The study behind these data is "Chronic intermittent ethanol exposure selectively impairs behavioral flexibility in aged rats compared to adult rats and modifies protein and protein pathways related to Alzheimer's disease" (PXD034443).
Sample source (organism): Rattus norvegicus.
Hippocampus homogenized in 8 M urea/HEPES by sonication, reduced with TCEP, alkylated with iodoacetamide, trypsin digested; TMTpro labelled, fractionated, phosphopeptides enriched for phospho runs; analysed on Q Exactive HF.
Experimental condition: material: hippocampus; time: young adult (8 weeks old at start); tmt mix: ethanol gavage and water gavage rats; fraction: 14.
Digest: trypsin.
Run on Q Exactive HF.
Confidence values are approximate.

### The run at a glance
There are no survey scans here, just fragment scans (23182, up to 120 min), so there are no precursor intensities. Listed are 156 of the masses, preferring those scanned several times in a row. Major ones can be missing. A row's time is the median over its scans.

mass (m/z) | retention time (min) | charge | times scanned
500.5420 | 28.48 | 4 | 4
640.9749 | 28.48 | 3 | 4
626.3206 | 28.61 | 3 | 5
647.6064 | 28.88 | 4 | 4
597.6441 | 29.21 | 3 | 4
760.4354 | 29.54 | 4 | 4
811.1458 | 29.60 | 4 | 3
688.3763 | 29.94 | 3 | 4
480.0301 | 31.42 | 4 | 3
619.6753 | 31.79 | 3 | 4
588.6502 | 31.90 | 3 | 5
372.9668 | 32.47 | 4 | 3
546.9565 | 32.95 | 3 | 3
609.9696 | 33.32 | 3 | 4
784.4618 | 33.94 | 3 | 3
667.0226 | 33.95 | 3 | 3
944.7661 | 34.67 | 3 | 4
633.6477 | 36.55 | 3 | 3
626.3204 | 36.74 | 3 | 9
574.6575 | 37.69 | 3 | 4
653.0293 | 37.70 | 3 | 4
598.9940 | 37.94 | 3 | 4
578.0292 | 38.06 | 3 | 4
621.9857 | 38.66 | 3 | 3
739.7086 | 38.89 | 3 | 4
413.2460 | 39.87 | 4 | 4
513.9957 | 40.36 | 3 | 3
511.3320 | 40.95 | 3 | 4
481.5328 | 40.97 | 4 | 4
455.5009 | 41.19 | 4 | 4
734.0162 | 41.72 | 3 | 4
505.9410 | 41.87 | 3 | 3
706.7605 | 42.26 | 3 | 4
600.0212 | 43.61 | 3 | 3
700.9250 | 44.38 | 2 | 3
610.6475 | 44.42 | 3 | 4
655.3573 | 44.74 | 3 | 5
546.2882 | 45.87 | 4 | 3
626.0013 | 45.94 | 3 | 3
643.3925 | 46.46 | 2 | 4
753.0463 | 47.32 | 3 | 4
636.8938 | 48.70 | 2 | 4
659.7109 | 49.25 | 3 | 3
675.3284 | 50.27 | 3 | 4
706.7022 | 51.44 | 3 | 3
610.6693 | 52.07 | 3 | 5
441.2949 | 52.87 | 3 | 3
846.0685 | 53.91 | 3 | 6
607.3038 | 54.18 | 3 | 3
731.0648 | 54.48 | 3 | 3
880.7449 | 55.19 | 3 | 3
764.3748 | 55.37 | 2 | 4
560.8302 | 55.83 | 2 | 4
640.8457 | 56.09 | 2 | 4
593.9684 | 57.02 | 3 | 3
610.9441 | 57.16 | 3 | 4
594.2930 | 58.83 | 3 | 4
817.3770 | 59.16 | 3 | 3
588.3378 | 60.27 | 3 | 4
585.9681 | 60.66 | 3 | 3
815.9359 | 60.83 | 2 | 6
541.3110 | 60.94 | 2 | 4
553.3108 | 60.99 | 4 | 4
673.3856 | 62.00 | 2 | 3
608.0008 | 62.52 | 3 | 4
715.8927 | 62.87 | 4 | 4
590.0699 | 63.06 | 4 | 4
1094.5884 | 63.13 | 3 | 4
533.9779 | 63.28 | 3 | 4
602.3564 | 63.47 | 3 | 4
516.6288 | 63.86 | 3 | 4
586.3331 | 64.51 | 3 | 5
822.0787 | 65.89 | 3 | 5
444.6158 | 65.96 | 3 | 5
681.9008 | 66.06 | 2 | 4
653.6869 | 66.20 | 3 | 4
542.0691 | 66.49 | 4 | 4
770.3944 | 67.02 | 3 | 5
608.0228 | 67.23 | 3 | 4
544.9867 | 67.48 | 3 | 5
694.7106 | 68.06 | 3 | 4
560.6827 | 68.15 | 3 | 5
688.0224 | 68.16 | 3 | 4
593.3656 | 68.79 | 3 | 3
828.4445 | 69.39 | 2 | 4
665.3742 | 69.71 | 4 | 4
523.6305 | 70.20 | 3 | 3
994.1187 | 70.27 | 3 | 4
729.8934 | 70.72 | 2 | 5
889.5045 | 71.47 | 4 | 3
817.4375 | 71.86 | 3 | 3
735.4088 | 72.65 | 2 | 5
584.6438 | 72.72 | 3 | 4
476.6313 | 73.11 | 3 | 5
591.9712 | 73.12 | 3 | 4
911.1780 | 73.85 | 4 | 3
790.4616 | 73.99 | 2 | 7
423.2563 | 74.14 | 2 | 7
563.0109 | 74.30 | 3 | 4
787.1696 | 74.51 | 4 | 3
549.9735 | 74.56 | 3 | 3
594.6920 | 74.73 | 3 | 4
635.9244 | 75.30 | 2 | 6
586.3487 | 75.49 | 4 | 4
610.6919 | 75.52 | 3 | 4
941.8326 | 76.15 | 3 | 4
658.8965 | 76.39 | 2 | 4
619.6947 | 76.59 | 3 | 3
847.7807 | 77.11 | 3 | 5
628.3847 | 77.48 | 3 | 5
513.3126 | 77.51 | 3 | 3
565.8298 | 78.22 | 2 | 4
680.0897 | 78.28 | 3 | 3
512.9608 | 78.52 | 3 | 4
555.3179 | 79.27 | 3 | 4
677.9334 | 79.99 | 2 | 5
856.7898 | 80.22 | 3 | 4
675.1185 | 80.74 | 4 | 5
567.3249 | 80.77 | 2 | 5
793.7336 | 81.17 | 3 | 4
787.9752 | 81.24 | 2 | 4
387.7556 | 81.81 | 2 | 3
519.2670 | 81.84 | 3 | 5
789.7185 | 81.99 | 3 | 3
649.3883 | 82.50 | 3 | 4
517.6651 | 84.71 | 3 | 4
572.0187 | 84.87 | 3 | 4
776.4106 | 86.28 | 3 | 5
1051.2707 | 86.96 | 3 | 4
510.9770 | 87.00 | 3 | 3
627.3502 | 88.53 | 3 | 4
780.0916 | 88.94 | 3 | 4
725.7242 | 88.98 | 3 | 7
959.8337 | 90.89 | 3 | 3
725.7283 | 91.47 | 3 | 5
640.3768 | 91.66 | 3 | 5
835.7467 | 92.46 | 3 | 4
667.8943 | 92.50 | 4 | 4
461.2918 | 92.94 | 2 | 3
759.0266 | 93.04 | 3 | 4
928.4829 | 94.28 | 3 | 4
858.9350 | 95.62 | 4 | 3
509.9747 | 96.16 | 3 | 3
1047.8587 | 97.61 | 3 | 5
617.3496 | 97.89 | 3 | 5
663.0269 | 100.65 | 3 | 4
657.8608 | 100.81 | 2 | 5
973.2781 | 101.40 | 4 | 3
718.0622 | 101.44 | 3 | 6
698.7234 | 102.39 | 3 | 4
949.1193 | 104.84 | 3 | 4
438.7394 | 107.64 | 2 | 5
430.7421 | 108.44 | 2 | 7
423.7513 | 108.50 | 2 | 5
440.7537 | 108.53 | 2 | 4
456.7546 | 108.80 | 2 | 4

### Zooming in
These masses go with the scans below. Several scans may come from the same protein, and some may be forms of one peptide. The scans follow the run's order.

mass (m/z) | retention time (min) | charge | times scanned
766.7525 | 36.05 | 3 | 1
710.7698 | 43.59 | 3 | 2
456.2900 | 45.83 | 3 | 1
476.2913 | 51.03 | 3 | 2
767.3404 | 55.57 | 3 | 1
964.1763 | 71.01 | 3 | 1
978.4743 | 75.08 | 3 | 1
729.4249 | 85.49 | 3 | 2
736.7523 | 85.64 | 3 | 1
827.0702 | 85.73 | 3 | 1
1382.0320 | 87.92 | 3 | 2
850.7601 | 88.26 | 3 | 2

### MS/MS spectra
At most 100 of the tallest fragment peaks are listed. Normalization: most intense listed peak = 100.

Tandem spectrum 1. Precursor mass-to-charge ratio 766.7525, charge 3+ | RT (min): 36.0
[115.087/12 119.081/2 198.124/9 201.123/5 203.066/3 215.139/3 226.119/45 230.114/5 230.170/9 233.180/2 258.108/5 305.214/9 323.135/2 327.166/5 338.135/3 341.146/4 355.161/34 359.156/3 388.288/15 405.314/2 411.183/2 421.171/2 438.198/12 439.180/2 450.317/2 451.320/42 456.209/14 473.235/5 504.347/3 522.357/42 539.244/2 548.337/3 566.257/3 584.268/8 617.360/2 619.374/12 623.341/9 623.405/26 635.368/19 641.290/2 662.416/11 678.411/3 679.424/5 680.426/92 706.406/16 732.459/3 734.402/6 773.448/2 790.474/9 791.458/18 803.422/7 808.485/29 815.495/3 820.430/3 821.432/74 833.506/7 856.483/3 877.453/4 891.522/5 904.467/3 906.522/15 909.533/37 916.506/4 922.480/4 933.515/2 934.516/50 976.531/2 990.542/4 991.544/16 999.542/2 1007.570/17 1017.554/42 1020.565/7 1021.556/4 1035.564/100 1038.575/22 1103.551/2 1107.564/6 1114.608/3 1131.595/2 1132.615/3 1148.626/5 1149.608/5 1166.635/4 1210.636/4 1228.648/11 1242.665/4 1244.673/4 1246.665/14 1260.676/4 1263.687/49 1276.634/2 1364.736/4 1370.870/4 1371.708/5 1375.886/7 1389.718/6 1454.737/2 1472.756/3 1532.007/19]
Peptide call: SDK(tmtpro)ADLTPQETQGTAK(tmtpro) - firm
From: Breast carcinoma-amplified sequence 1 homolog (Bcas1, Q3ZB98)
Peak labels:
internal PQ-CO: 198.124
b2: 203.066
internal LT: 215.139
internal PQ: 226.119
internal TQ: 230.114
internal QE: 258.108
tag ion: 305.214
internal TPQ: 327.166
internal QET-H2O: 341.146
internal PQE: 355.161
internal QET: 359.156
y1: 451.320
internal TPQE: 456.209
y2-H2O: 504.347
y2: 522.357
internal DK(tmtpro): 548.337
internal PQETQ: 584.268
b3-H2O: 617.360
internal DK(tmtpro)A: 619.374
y9-H2O^2: 623.341
y3: 623.405
b3: 635.368
internal PQETQG: 641.290
y4-H2O: 662.416
a4: 678.411
y4: 680.426
b4: 706.406
internal K(tmtpro)ADL: 732.459
internal DK(tmtpro)AD: 734.402
y5-H2O: 790.474
y5-NH3: 791.458
b5-H2O: 803.422
y5: 808.485
b5: 821.432
y6-H2O: 891.522
a6: 906.522
y6: 909.533
b6-H2O: 916.506
b6: 934.516
a7: 1007.570
b7-H2O: 1017.554
y7-H2O: 1020.565
y7-NH3: 1021.556
b7: 1035.564
y7: 1038.575
b8-H2O: 1114.608
b8: 1132.615
y8-H2O: 1148.626
y8-NH3: 1149.608
y8: 1166.635
b9-H2O: 1242.665
y9-NH3: 1246.665
b9: 1260.676
y9: 1263.687
y10: 1364.736
b10-H2O: 1371.708
b10: 1389.718
b11-H2O: 1472.756

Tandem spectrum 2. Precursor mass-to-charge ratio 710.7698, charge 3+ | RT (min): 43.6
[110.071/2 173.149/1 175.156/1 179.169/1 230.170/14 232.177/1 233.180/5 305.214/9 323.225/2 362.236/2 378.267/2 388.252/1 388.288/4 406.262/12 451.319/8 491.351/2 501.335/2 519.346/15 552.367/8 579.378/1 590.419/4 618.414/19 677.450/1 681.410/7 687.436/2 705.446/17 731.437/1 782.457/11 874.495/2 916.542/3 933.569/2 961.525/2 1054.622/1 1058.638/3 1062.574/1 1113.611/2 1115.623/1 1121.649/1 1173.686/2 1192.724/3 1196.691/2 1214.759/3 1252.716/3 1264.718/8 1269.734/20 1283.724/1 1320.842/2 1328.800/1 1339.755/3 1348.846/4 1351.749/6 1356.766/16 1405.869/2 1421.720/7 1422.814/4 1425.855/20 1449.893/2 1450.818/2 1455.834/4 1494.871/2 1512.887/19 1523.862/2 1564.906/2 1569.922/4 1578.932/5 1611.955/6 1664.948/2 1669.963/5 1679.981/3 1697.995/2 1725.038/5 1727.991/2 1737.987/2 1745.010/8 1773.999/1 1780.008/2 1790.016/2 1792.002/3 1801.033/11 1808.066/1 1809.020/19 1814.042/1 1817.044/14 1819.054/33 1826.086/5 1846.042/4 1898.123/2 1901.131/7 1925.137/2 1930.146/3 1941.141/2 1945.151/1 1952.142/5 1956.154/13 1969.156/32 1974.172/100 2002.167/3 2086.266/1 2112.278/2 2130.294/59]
Peptide call: (tmtpro)-TLVSPNK(tmtpro)TETK(tmtpro) - firm
From: Breast carcinoma-amplified sequence 1 homolog (Bcas1, Q3ZB98)
Peak labels:
tag ion: 305.214
a1: 378.267
b1: 406.262
y1: 451.319
a2: 491.351
b2-H2O: 501.335
b2: 519.346
y2: 552.367
a3: 590.419
b3: 618.414
a4: 677.450
y3: 681.410
b4-H2O: 687.436
b4: 705.446
internal SPNK(tmtpro): 731.437
y4: 782.457
internal PNK(tmtpro)TE: 874.495
b6: 916.542
y5: 1214.759
a7: 1320.842
y6: 1328.800
b7: 1348.846
y7: 1425.855
b8: 1449.893
y8-H2O: 1494.871
y8: 1512.887
b9: 1578.932
y9: 1611.955
b10: 1679.981
y10: 1725.038
prec: 2130.294

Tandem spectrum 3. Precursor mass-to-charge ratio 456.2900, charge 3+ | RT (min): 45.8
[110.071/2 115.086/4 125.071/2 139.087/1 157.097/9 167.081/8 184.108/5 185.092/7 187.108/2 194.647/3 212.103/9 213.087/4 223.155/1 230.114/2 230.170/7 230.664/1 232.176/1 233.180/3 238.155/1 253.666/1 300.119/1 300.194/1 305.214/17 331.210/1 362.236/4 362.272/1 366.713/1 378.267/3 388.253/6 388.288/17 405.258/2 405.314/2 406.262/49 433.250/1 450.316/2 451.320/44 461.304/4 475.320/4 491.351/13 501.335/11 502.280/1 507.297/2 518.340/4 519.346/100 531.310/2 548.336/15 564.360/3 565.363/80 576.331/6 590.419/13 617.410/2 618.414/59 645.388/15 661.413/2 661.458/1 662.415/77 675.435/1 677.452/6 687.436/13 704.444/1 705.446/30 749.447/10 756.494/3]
Relative to scan 2, this peptide measures about 763.44 Da lighter. Recurring here: scan 2's b1, b2, b3, b4 and y1. Shifted by that mass: that scan's y6 to 565.363 (y2 here), y7 to 662.415 (y3 here), y8 to 749.447 (y4 here).
Peptide call: (tmtpro)-TLVSPNK(tmtpro) - firm
From: Breast carcinoma-amplified sequence 1 homolog (Bcas1, Q3ZB98)
Peak labels:
internal SP-CO: 157.097
internal SP-H2O: 167.081
internal PN-CO: 184.108
internal SP: 185.092
internal VS: 187.108
internal PN: 212.103
tag ion: 305.214
y4-NH3^2: 366.713
a1: 378.267
b1: 406.262
y1: 451.320
a2: 491.351
b2-H2O: 501.335
b2: 519.346
y2-NH3: 548.336
y2: 565.363
a3: 590.419
b3: 618.414
y3-NH3: 645.388
y3: 662.415
a4: 677.452
b4-H2O: 687.436
b4: 705.446
y4: 749.447

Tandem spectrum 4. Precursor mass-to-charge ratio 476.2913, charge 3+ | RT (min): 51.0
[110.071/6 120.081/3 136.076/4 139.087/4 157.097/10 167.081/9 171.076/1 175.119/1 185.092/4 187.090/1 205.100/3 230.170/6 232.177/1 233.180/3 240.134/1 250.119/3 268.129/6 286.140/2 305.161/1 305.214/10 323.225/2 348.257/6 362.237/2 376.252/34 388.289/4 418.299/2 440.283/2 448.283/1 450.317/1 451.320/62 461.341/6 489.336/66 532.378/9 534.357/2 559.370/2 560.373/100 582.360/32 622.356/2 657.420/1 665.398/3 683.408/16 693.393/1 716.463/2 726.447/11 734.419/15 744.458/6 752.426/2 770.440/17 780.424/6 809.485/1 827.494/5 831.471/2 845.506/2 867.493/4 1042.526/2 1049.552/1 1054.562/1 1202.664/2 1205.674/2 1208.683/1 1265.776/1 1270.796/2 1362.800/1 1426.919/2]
Peptide call: (tmtpro)-ALAPSTMK(tmtpro) - firm
From: Actin, cytoplasmic 1 (Actb, P60711) (or a close relative)
Peak labels:
internal PS-CO: 157.097
internal PS-H2O: 167.081
internal PS: 185.092
internal PST-H2O: 268.129
internal PST: 286.140
tag ion: 305.214
a1: 348.257
b1: 376.252
y1: 451.320
a2: 461.341
b2: 489.336
a3: 532.378
b3: 560.373
y2: 582.360
b4: 657.420
y3-H2O: 665.398
y3: 683.408
a5: 716.463
b5-H2O: 726.447
b5: 744.458
y4-H2O: 752.426
y4: 770.440
b6-H2O: 827.494
b6: 845.506
y5: 867.493

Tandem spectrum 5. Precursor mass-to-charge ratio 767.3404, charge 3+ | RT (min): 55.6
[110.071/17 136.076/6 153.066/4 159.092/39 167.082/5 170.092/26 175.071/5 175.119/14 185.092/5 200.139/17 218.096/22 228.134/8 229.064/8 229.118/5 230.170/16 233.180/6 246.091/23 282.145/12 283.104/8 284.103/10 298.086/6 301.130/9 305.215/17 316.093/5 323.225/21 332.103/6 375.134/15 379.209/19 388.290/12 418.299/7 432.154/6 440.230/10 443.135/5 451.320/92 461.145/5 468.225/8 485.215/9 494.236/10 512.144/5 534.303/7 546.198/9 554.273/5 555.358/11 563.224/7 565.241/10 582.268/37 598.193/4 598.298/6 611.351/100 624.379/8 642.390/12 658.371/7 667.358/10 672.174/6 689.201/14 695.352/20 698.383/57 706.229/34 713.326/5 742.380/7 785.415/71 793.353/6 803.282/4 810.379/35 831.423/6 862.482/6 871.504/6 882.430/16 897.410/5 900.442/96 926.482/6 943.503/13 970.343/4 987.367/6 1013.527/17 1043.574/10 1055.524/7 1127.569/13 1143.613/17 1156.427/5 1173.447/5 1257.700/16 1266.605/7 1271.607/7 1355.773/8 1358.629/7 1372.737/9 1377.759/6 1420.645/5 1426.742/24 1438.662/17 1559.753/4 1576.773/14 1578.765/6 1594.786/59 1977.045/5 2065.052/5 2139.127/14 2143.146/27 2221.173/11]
Peptide call: NMEGNC(cam)PPSWNIDSSC(cam)K(tmtpro) - firm
From: Transferrin receptor protein 1 (Tfrc, Q99376)
Peak labels:
immonium W: 159.092
internal PS-H2O: 167.082
internal SS: 175.071
internal PS: 185.092
internal NI-CO: 200.139
a2: 218.096
internal NI: 228.134
b2-NH3: 229.064
internal ID: 229.118
b2: 246.091
internal PPS: 282.145
internal WN: 301.130
tag ion: 305.215
internal GNC(cam): 332.103
b3: 375.134
b4: 432.154
y1: 451.320
internal EGNC(cam): 461.145
internal PPSW: 468.225
internal PSWN: 485.215
b5: 546.198
internal PPSWN: 582.268
internal PSWNI: 598.298
y2: 611.351
b6-NH3: 689.201
internal PPSWNI: 695.352
y3: 698.383
b6: 706.229
internal PSWNID: 713.326
y4: 785.415
b7: 803.282
y5-H2O: 882.430
y5: 900.442
b9-NH3: 970.343
b9: 987.367
y6: 1013.527
y7: 1127.569
b10-NH3: 1156.427
b10: 1173.447
y11-H2O: 1576.773
y11: 1594.786

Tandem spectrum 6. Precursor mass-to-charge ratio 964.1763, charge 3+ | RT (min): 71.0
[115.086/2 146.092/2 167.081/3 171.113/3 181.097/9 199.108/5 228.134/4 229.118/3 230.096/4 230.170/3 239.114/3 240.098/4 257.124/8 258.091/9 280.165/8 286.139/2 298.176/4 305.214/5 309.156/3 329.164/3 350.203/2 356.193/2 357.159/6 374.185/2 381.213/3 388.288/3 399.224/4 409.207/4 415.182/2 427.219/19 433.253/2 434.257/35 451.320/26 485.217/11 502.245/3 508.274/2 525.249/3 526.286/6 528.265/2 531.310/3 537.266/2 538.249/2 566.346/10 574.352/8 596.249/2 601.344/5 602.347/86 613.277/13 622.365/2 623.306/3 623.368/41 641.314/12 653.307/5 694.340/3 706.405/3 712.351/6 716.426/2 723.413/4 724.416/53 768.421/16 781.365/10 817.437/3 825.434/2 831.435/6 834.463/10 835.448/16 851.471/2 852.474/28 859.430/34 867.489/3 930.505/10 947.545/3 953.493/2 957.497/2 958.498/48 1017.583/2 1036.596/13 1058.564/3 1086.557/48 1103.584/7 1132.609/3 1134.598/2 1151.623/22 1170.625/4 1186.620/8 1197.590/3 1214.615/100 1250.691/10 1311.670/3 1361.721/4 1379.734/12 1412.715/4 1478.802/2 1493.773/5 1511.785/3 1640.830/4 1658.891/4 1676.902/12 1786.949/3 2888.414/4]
Peptide call: (tmtpro)-EPAPC(cam)VQQPTVEVN(deam)ALQTGDK(tmtpro) - firm
From: Breast carcinoma-amplified sequence 1 homolog (Bcas1, Q3ZB98)
Peak labels:
internal PT-CO: 171.113
internal PT-H2O: 181.097
internal PT: 199.108
internal VQ: 228.134
internal VE: 229.118
internal PC(cam)-CO: 230.096
internal QQ: 257.124
internal PC(cam): 258.091
internal PTV-H2O: 280.165
internal VN(deam)A: 286.139
internal PTV: 298.176
tag ion: 305.214
internal VQQ: 356.193
internal PC(cam)V: 357.159
internal VN(deam)AL: 399.224
internal EVN(deam)A: 415.182
internal PTVE: 427.219
b1: 434.257
y1: 451.320
internal PC(cam)VQ: 485.217
internal PAPC(cam)V: 525.249
internal PTVEV: 526.286
b2: 531.310
y2: 566.346
a3: 574.352
b3: 602.347
internal PC(cam)VQQ: 613.277
y3: 623.368
internal PTVEVN(deam): 641.314
internal PAPC(cam)VQ: 653.307
y4-H2O: 706.405
y4: 724.416
a5: 831.435
y5-H2O: 834.463
y5-NH3: 835.448
y5: 852.474
b5: 859.430
a6: 930.505
y6-H2O: 947.545
b6: 958.498
y7: 1036.596
a7: 1058.564
b7: 1086.557
y8-NH3: 1134.598
y8: 1151.623
a8: 1186.620
b8-NH3: 1197.590
b8: 1214.615
y9: 1250.691
b9: 1311.670
y10-H2O: 1361.721
y10: 1379.734
b10: 1412.715
y11: 1478.802
b11-H2O: 1493.773
b11: 1511.785
b12: 1640.830
y13-H2O: 1658.891
y13: 1676.902
y14-H2O: 1786.949

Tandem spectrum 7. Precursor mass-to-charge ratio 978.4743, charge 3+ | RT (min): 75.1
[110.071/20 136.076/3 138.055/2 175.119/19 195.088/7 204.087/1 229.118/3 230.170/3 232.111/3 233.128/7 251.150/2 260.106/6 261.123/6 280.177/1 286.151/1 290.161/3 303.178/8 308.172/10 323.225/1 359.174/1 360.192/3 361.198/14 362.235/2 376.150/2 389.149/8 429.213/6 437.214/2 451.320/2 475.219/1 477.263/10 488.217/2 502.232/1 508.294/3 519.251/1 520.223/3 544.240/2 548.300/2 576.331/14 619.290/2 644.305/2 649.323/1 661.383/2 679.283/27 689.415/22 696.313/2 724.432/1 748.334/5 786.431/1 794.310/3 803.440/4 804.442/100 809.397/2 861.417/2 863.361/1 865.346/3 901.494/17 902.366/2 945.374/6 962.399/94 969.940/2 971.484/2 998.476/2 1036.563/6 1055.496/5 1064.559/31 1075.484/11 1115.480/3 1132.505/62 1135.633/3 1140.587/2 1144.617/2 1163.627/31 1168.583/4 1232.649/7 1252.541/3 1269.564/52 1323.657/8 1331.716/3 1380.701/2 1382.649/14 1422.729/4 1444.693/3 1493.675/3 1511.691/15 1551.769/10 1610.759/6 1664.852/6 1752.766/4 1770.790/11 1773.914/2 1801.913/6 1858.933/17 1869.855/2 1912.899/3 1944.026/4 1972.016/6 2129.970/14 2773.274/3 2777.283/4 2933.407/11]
Peptide call: (tmtpro)-GDVIDPYVC(cam)VEIHGIPADC(cam)SEQR - firm
From: Inactive phospholipase C-like protein 1 (Plcl1, Q62688)
Peak labels:
immonium H: 110.071
immonium Y: 136.076
y1: 175.119
internal HG: 195.088
internal ID: 229.118
internal VC(cam)-CO: 232.111
internal PY-CO: 233.128
internal IH: 251.150
internal VC(cam): 260.106
internal PY: 261.123
y2-NH3: 286.151
y2: 303.178
internal IHG: 308.172
internal VC(cam)V: 359.174
internal PYV: 360.192
b1: 362.235
internal DPY: 376.150
y6-NH3^2: 389.149
internal EIHG: 437.214
internal DPYV: 475.219
b2: 477.263
internal VC(cam)VE: 488.217
internal C(cam)VEI: 502.232
y4: 519.251
internal PYVC(cam): 520.223
b3: 576.331
internal PYVC(cam)V: 619.290
y5: 679.283
b4: 689.415
internal PYVC(cam)VE: 748.334
b5-H2O: 786.431
y6: 794.310
b5: 804.442
y7: 865.346
b6: 901.494
y8-NH3: 945.374
y8: 962.399
a7: 1036.563
b7: 1064.559
y9: 1075.484
y10-NH3: 1115.480
y10: 1132.505
a8: 1135.633
b8: 1163.627
y11-NH3: 1252.541
y11: 1269.564
b9: 1323.657
y12: 1382.649
b10: 1422.729
y13-H2O: 1493.675
y13: 1511.691
b11: 1551.769
y14: 1610.759
b12: 1664.852
y15-H2O: 1752.766
y15: 1770.790
a13: 1773.914
b13: 1801.913
b14: 1858.933
y16: 1869.855
a15: 1944.026
b15: 1972.016
y18: 2129.970
prec: 2933.407

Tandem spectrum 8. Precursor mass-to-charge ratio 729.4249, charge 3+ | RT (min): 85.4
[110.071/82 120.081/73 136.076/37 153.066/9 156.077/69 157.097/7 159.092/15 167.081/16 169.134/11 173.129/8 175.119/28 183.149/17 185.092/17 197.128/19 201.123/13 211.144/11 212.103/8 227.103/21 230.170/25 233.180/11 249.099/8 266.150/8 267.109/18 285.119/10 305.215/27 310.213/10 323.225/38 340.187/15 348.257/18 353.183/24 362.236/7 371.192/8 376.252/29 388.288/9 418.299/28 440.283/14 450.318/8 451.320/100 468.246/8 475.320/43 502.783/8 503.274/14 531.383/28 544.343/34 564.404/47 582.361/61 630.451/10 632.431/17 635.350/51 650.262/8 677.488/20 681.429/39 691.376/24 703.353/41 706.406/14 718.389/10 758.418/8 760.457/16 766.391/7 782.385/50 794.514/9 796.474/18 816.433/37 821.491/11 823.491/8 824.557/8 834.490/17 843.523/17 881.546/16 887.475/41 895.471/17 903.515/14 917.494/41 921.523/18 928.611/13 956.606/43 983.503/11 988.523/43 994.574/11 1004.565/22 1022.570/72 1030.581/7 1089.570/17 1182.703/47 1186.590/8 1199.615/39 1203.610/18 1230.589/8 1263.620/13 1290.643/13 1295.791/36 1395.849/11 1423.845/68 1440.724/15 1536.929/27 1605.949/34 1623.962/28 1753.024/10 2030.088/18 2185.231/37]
Peptide call: (tmtpro)-LITSDSTPSVSLVMK(tmtpro) - firm
From: Inactive phospholipase C-like protein 1 (Plcl1, Q62688)
Peak labels:
tag ion: 305.215
b1: 418.299
y1: 451.320
b2: 531.383
y2: 582.361
b3: 632.431
y3: 681.429
y4: 794.514
b5: 834.490
y5: 881.546
b6-H2O: 903.515
b6: 921.523
a7: 994.574
b7-H2O: 1004.565
b7: 1022.570

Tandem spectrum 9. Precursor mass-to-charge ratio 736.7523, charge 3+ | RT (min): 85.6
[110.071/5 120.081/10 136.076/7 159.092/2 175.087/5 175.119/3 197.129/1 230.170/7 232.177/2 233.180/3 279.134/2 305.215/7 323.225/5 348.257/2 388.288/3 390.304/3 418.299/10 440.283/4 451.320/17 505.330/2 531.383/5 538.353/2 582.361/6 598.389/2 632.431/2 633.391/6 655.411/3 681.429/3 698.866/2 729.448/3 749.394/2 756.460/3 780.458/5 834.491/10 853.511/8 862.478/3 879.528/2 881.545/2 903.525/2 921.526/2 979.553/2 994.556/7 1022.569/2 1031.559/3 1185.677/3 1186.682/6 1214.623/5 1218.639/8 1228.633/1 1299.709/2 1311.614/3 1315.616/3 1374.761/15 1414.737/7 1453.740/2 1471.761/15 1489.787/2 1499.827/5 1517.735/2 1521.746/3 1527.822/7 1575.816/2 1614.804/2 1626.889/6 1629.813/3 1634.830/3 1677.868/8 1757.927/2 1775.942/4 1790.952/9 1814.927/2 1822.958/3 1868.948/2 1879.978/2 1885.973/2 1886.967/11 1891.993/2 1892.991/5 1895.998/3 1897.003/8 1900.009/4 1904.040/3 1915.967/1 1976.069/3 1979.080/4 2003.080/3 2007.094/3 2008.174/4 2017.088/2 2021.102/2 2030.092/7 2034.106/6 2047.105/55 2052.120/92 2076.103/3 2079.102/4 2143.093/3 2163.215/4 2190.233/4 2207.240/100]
Peptide call: unassigned

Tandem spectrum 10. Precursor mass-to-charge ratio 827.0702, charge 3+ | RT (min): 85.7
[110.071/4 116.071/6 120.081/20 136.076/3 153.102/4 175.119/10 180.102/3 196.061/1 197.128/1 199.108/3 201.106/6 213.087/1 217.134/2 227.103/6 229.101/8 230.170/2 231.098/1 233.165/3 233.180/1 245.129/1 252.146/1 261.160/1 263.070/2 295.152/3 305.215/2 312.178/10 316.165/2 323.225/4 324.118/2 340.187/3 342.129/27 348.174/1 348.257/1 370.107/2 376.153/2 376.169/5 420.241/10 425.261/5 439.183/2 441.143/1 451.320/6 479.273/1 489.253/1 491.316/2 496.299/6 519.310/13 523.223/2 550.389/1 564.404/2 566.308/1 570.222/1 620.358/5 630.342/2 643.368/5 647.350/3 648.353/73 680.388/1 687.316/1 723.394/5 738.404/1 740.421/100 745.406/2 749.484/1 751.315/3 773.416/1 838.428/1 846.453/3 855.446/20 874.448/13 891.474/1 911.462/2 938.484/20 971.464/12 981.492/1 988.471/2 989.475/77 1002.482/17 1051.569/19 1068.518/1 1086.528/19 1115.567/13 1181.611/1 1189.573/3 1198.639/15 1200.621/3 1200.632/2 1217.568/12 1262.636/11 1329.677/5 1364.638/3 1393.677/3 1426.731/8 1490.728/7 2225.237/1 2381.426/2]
Peptide call: (tmtpro)-DVEPEDPMFLM(ox)DPFAIHR - firm
From: Myeloid leukemia factor 2 (Mlf2, A0ABK0LWT5)
Peak labels:
immonium H: 110.071
immonium F: 120.081
y1: 175.119
internal EP-CO: 199.108
internal PM-CO: 201.106
internal DP: 213.087
internal PF-CO: 217.134
internal EP: 227.103
internal PM: 229.101
internal FL-CO: 233.165
internal PF: 245.129
internal FL: 261.160
internal M(ox)D: 263.070
y2-NH3: 295.152
tag ion: 305.215
y2: 312.178
internal PFA: 316.165
internal PED-H2O: 324.118
internal PED: 342.129
internal LM(ox)D: 376.153
internal PMF: 376.169
b1: 420.241
y3: 425.261
internal PEDP: 439.183
y4-NH3: 479.273
internal PMFL: 489.253
a2: 491.316
y4: 496.299
b2: 519.310
internal FLM(ox)D: 523.223
internal PFAIH: 566.308
internal PEDPM: 570.222
a3: 620.358
b3-H2O: 630.342
y5: 643.368
b3: 648.353
y6-NH3: 723.394
y6: 740.421
b4: 745.406
internal PMFLM(ox)D: 751.315
y7-NH3: 838.428
a5: 846.453
y7: 855.446
b5: 874.448
y8-CH4SO: 938.484
b6-H2O: 971.464
b6: 989.475
y8: 1002.482
y9-CH4SO: 1051.569
b7-H2O: 1068.518
b7: 1086.528
y9: 1115.567
a8: 1189.573
y10-CH4SO: 1198.639
b8: 1217.568
y10: 1262.636
y11-CH4SO: 1329.677
b9: 1364.638
y11: 1393.677
y12-CH4SO: 1426.731
y12: 1490.728

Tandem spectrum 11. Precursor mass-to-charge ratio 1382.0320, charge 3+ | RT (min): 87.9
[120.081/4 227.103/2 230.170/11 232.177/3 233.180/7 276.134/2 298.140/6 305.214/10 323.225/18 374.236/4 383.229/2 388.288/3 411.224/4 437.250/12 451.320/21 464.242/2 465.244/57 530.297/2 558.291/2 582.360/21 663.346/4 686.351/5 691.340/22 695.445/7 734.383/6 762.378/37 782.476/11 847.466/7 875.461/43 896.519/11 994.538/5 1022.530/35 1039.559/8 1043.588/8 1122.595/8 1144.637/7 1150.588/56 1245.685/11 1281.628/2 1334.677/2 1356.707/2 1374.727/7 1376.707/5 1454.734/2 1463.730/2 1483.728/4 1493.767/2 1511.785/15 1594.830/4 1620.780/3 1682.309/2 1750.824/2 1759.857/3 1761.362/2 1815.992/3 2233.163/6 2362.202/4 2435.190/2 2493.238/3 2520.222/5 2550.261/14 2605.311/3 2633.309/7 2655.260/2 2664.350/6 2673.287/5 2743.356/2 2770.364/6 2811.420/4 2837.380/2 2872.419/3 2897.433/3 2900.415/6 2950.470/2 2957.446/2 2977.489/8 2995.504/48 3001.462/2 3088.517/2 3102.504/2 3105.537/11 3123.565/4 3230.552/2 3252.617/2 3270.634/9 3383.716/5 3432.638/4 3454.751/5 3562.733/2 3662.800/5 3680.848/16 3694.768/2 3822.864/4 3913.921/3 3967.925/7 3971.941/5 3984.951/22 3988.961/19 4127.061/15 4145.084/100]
Peptide call: (tmtpro)-FRC(cam)PEALFQPSFLGMESC(cam)GIHETTFNSIMK(tmtpro) via the M+1 peak - fair; or (tmtpro)-FRC(cam)PEALFQ(deam)PSFLGMESC(cam)GIHETTFNSIMK(tmtpro) - speculative
The 1 Da shift has two readings: isotope or deamidation.
From: Actin, cytoplasmic 1 (Actb, P60711) (or a close relative)
Peak labels (best match):
immonium F: 120.081
tag ion: 305.214
y4-NH3^2: 383.229
y1: 451.320
y2: 582.360
y3: 695.445
y4: 782.476
y5: 896.519
y6: 1043.588
y7: 1144.637
y8: 1245.685
y9-H2O: 1356.707
y9: 1374.727
y10-H2O: 1493.767
y10: 1511.785
y21-NH3: 2673.287

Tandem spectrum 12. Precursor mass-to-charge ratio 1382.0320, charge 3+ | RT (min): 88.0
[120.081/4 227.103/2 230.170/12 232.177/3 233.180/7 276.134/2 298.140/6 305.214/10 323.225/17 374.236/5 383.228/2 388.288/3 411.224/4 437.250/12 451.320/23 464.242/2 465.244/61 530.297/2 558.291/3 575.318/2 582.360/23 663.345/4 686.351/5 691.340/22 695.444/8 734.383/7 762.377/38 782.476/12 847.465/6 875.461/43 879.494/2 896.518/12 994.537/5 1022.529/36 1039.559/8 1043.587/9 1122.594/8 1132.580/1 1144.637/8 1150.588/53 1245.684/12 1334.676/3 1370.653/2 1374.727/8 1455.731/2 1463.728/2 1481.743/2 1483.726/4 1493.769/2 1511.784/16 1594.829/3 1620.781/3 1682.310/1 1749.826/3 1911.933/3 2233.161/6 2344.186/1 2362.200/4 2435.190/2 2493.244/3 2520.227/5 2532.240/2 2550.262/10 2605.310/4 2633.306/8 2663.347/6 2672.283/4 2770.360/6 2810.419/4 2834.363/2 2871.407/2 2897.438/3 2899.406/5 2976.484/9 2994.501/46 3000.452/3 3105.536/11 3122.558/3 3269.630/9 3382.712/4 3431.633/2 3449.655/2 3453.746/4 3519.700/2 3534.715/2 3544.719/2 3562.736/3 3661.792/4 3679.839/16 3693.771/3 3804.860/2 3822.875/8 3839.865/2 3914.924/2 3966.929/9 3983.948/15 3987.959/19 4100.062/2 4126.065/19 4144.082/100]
Peptide call: (tmtpro)-FRC(cam)PEALFQPSFLGMESC(cam)GIHETTFNSIMK(tmtpro) via the M+1 peak - good
From: Actin, cytoplasmic 1 (Actb, P60711) (or a close relative)
Peak labels:
immonium F: 120.081
tag ion: 305.214
y4-NH3^2: 383.228
y1: 451.320
y2: 582.360
y3: 695.444
y4: 782.476
y5-NH3: 879.494
y5: 896.518
y6: 1043.587
y7: 1144.637
y8: 1245.684
y9: 1374.727
y10-H2O: 1493.769
y10: 1511.784
y14-NH3: 1911.933
y21-H2O: 2672.283

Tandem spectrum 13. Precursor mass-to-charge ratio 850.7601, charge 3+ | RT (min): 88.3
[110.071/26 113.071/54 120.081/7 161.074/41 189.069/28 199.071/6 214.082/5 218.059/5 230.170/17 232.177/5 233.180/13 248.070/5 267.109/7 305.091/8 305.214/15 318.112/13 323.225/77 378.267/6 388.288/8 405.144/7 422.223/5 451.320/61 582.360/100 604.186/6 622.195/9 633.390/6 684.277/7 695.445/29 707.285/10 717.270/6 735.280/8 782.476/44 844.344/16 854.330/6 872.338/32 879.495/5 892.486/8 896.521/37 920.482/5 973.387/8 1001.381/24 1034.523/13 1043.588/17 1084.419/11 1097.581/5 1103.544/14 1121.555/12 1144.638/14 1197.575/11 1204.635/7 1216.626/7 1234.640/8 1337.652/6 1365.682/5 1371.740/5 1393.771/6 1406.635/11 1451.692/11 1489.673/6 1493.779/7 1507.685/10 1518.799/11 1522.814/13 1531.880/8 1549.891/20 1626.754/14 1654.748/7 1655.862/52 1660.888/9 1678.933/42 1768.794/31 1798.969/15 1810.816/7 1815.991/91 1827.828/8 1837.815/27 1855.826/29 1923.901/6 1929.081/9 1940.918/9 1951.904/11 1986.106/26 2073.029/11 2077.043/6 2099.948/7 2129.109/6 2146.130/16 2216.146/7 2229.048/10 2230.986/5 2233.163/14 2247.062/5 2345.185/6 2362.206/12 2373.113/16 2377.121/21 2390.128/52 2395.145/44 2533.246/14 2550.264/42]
Peptide call: (tmtpro)-GMESC(cam)GIHETTFNSIMK(tmtpro) - good
From: Actin, cytoplasmic 1 (Actb, P60711) (or a close relative)
Peak labels:
immonium H: 110.071
immonium F: 120.081
internal SC(cam)G: 305.091
tag ion: 305.214
y1: 451.320
y2: 582.360
y3: 695.445
y4: 782.476
y5-NH3: 879.495
y5: 896.521
y6: 1043.588
y7: 1144.638
b10: 1406.635
b11-H2O: 1489.673
y10-H2O: 1493.779
b11: 1507.685
a12: 1626.754
b12: 1654.748
b13: 1768.794
a14: 1827.828
b14-H2O: 1837.815
b14: 1855.826
b16: 2099.948
prec: 2550.264

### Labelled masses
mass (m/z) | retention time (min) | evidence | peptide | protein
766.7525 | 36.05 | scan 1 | SDK(tmtpro)ADLTPQETQGTAK(tmtpro) | Bcas1
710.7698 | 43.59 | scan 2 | (tmtpro)-TLVSPNK(tmtpro)TETK(tmtpro) | Bcas1
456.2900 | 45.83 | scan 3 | (tmtpro)-TLVSPNK(tmtpro) | Bcas1
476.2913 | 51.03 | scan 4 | (tmtpro)-ALAPSTMK(tmtpro) | Actb (or a close relative)
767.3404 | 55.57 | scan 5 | NMEGNC(cam)PPSWNIDSSC(cam)K(tmtpro) | Tfrc
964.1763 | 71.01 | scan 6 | (tmtpro)-EPAPC(cam)VQQPTVEVN(deam)ALQTGDK(tmtpro) | Bcas1
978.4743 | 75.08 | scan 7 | (tmtpro)-GDVIDPYVC(cam)VEIHGIPADC(cam)SEQR | Plcl1
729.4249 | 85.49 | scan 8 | (tmtpro)-LITSDSTPSVSLVMK(tmtpro) | Plcl1
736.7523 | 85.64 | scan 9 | no label | -
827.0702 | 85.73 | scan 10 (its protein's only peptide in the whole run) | (tmtpro)-DVEPEDPMFLM(ox)DPFAIHR | Mlf2 (rests on one peptide)
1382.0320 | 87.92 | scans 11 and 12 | (tmtpro)-FRC(cam)PEALFQPSFLGMESC(cam)GIHETTFNSIMK(tmtpro) via the M+1 peak | Actb (or a close relative)
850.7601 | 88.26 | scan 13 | (tmtpro)-GMESC(cam)GIHETTFNSIMK(tmtpro) | Actb (or a close relative)

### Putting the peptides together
- Scans 1, 2, 3 and 6: 4 peptides of Breast carcinoma-amplified sequence 1 homolog (Bcas1, Q3ZB98). These scans cover residues 293-303, 323-338 and 526-546 of its 589 residues.
- Scans 4, 11, 12 and 13: 3 peptides of Actin, cytoplasmic 1 (Actb, P60711). These scans cover residues 255-284 and 319-326 of its 375 residues. Each could also come from a close relative.
- Scans 7 and 8: 2 peptides of Inactive phospholipase C-like protein 1 (Plcl1, Q62688). These scans cover residues 744-766 and 935-949 of its 1096 residues.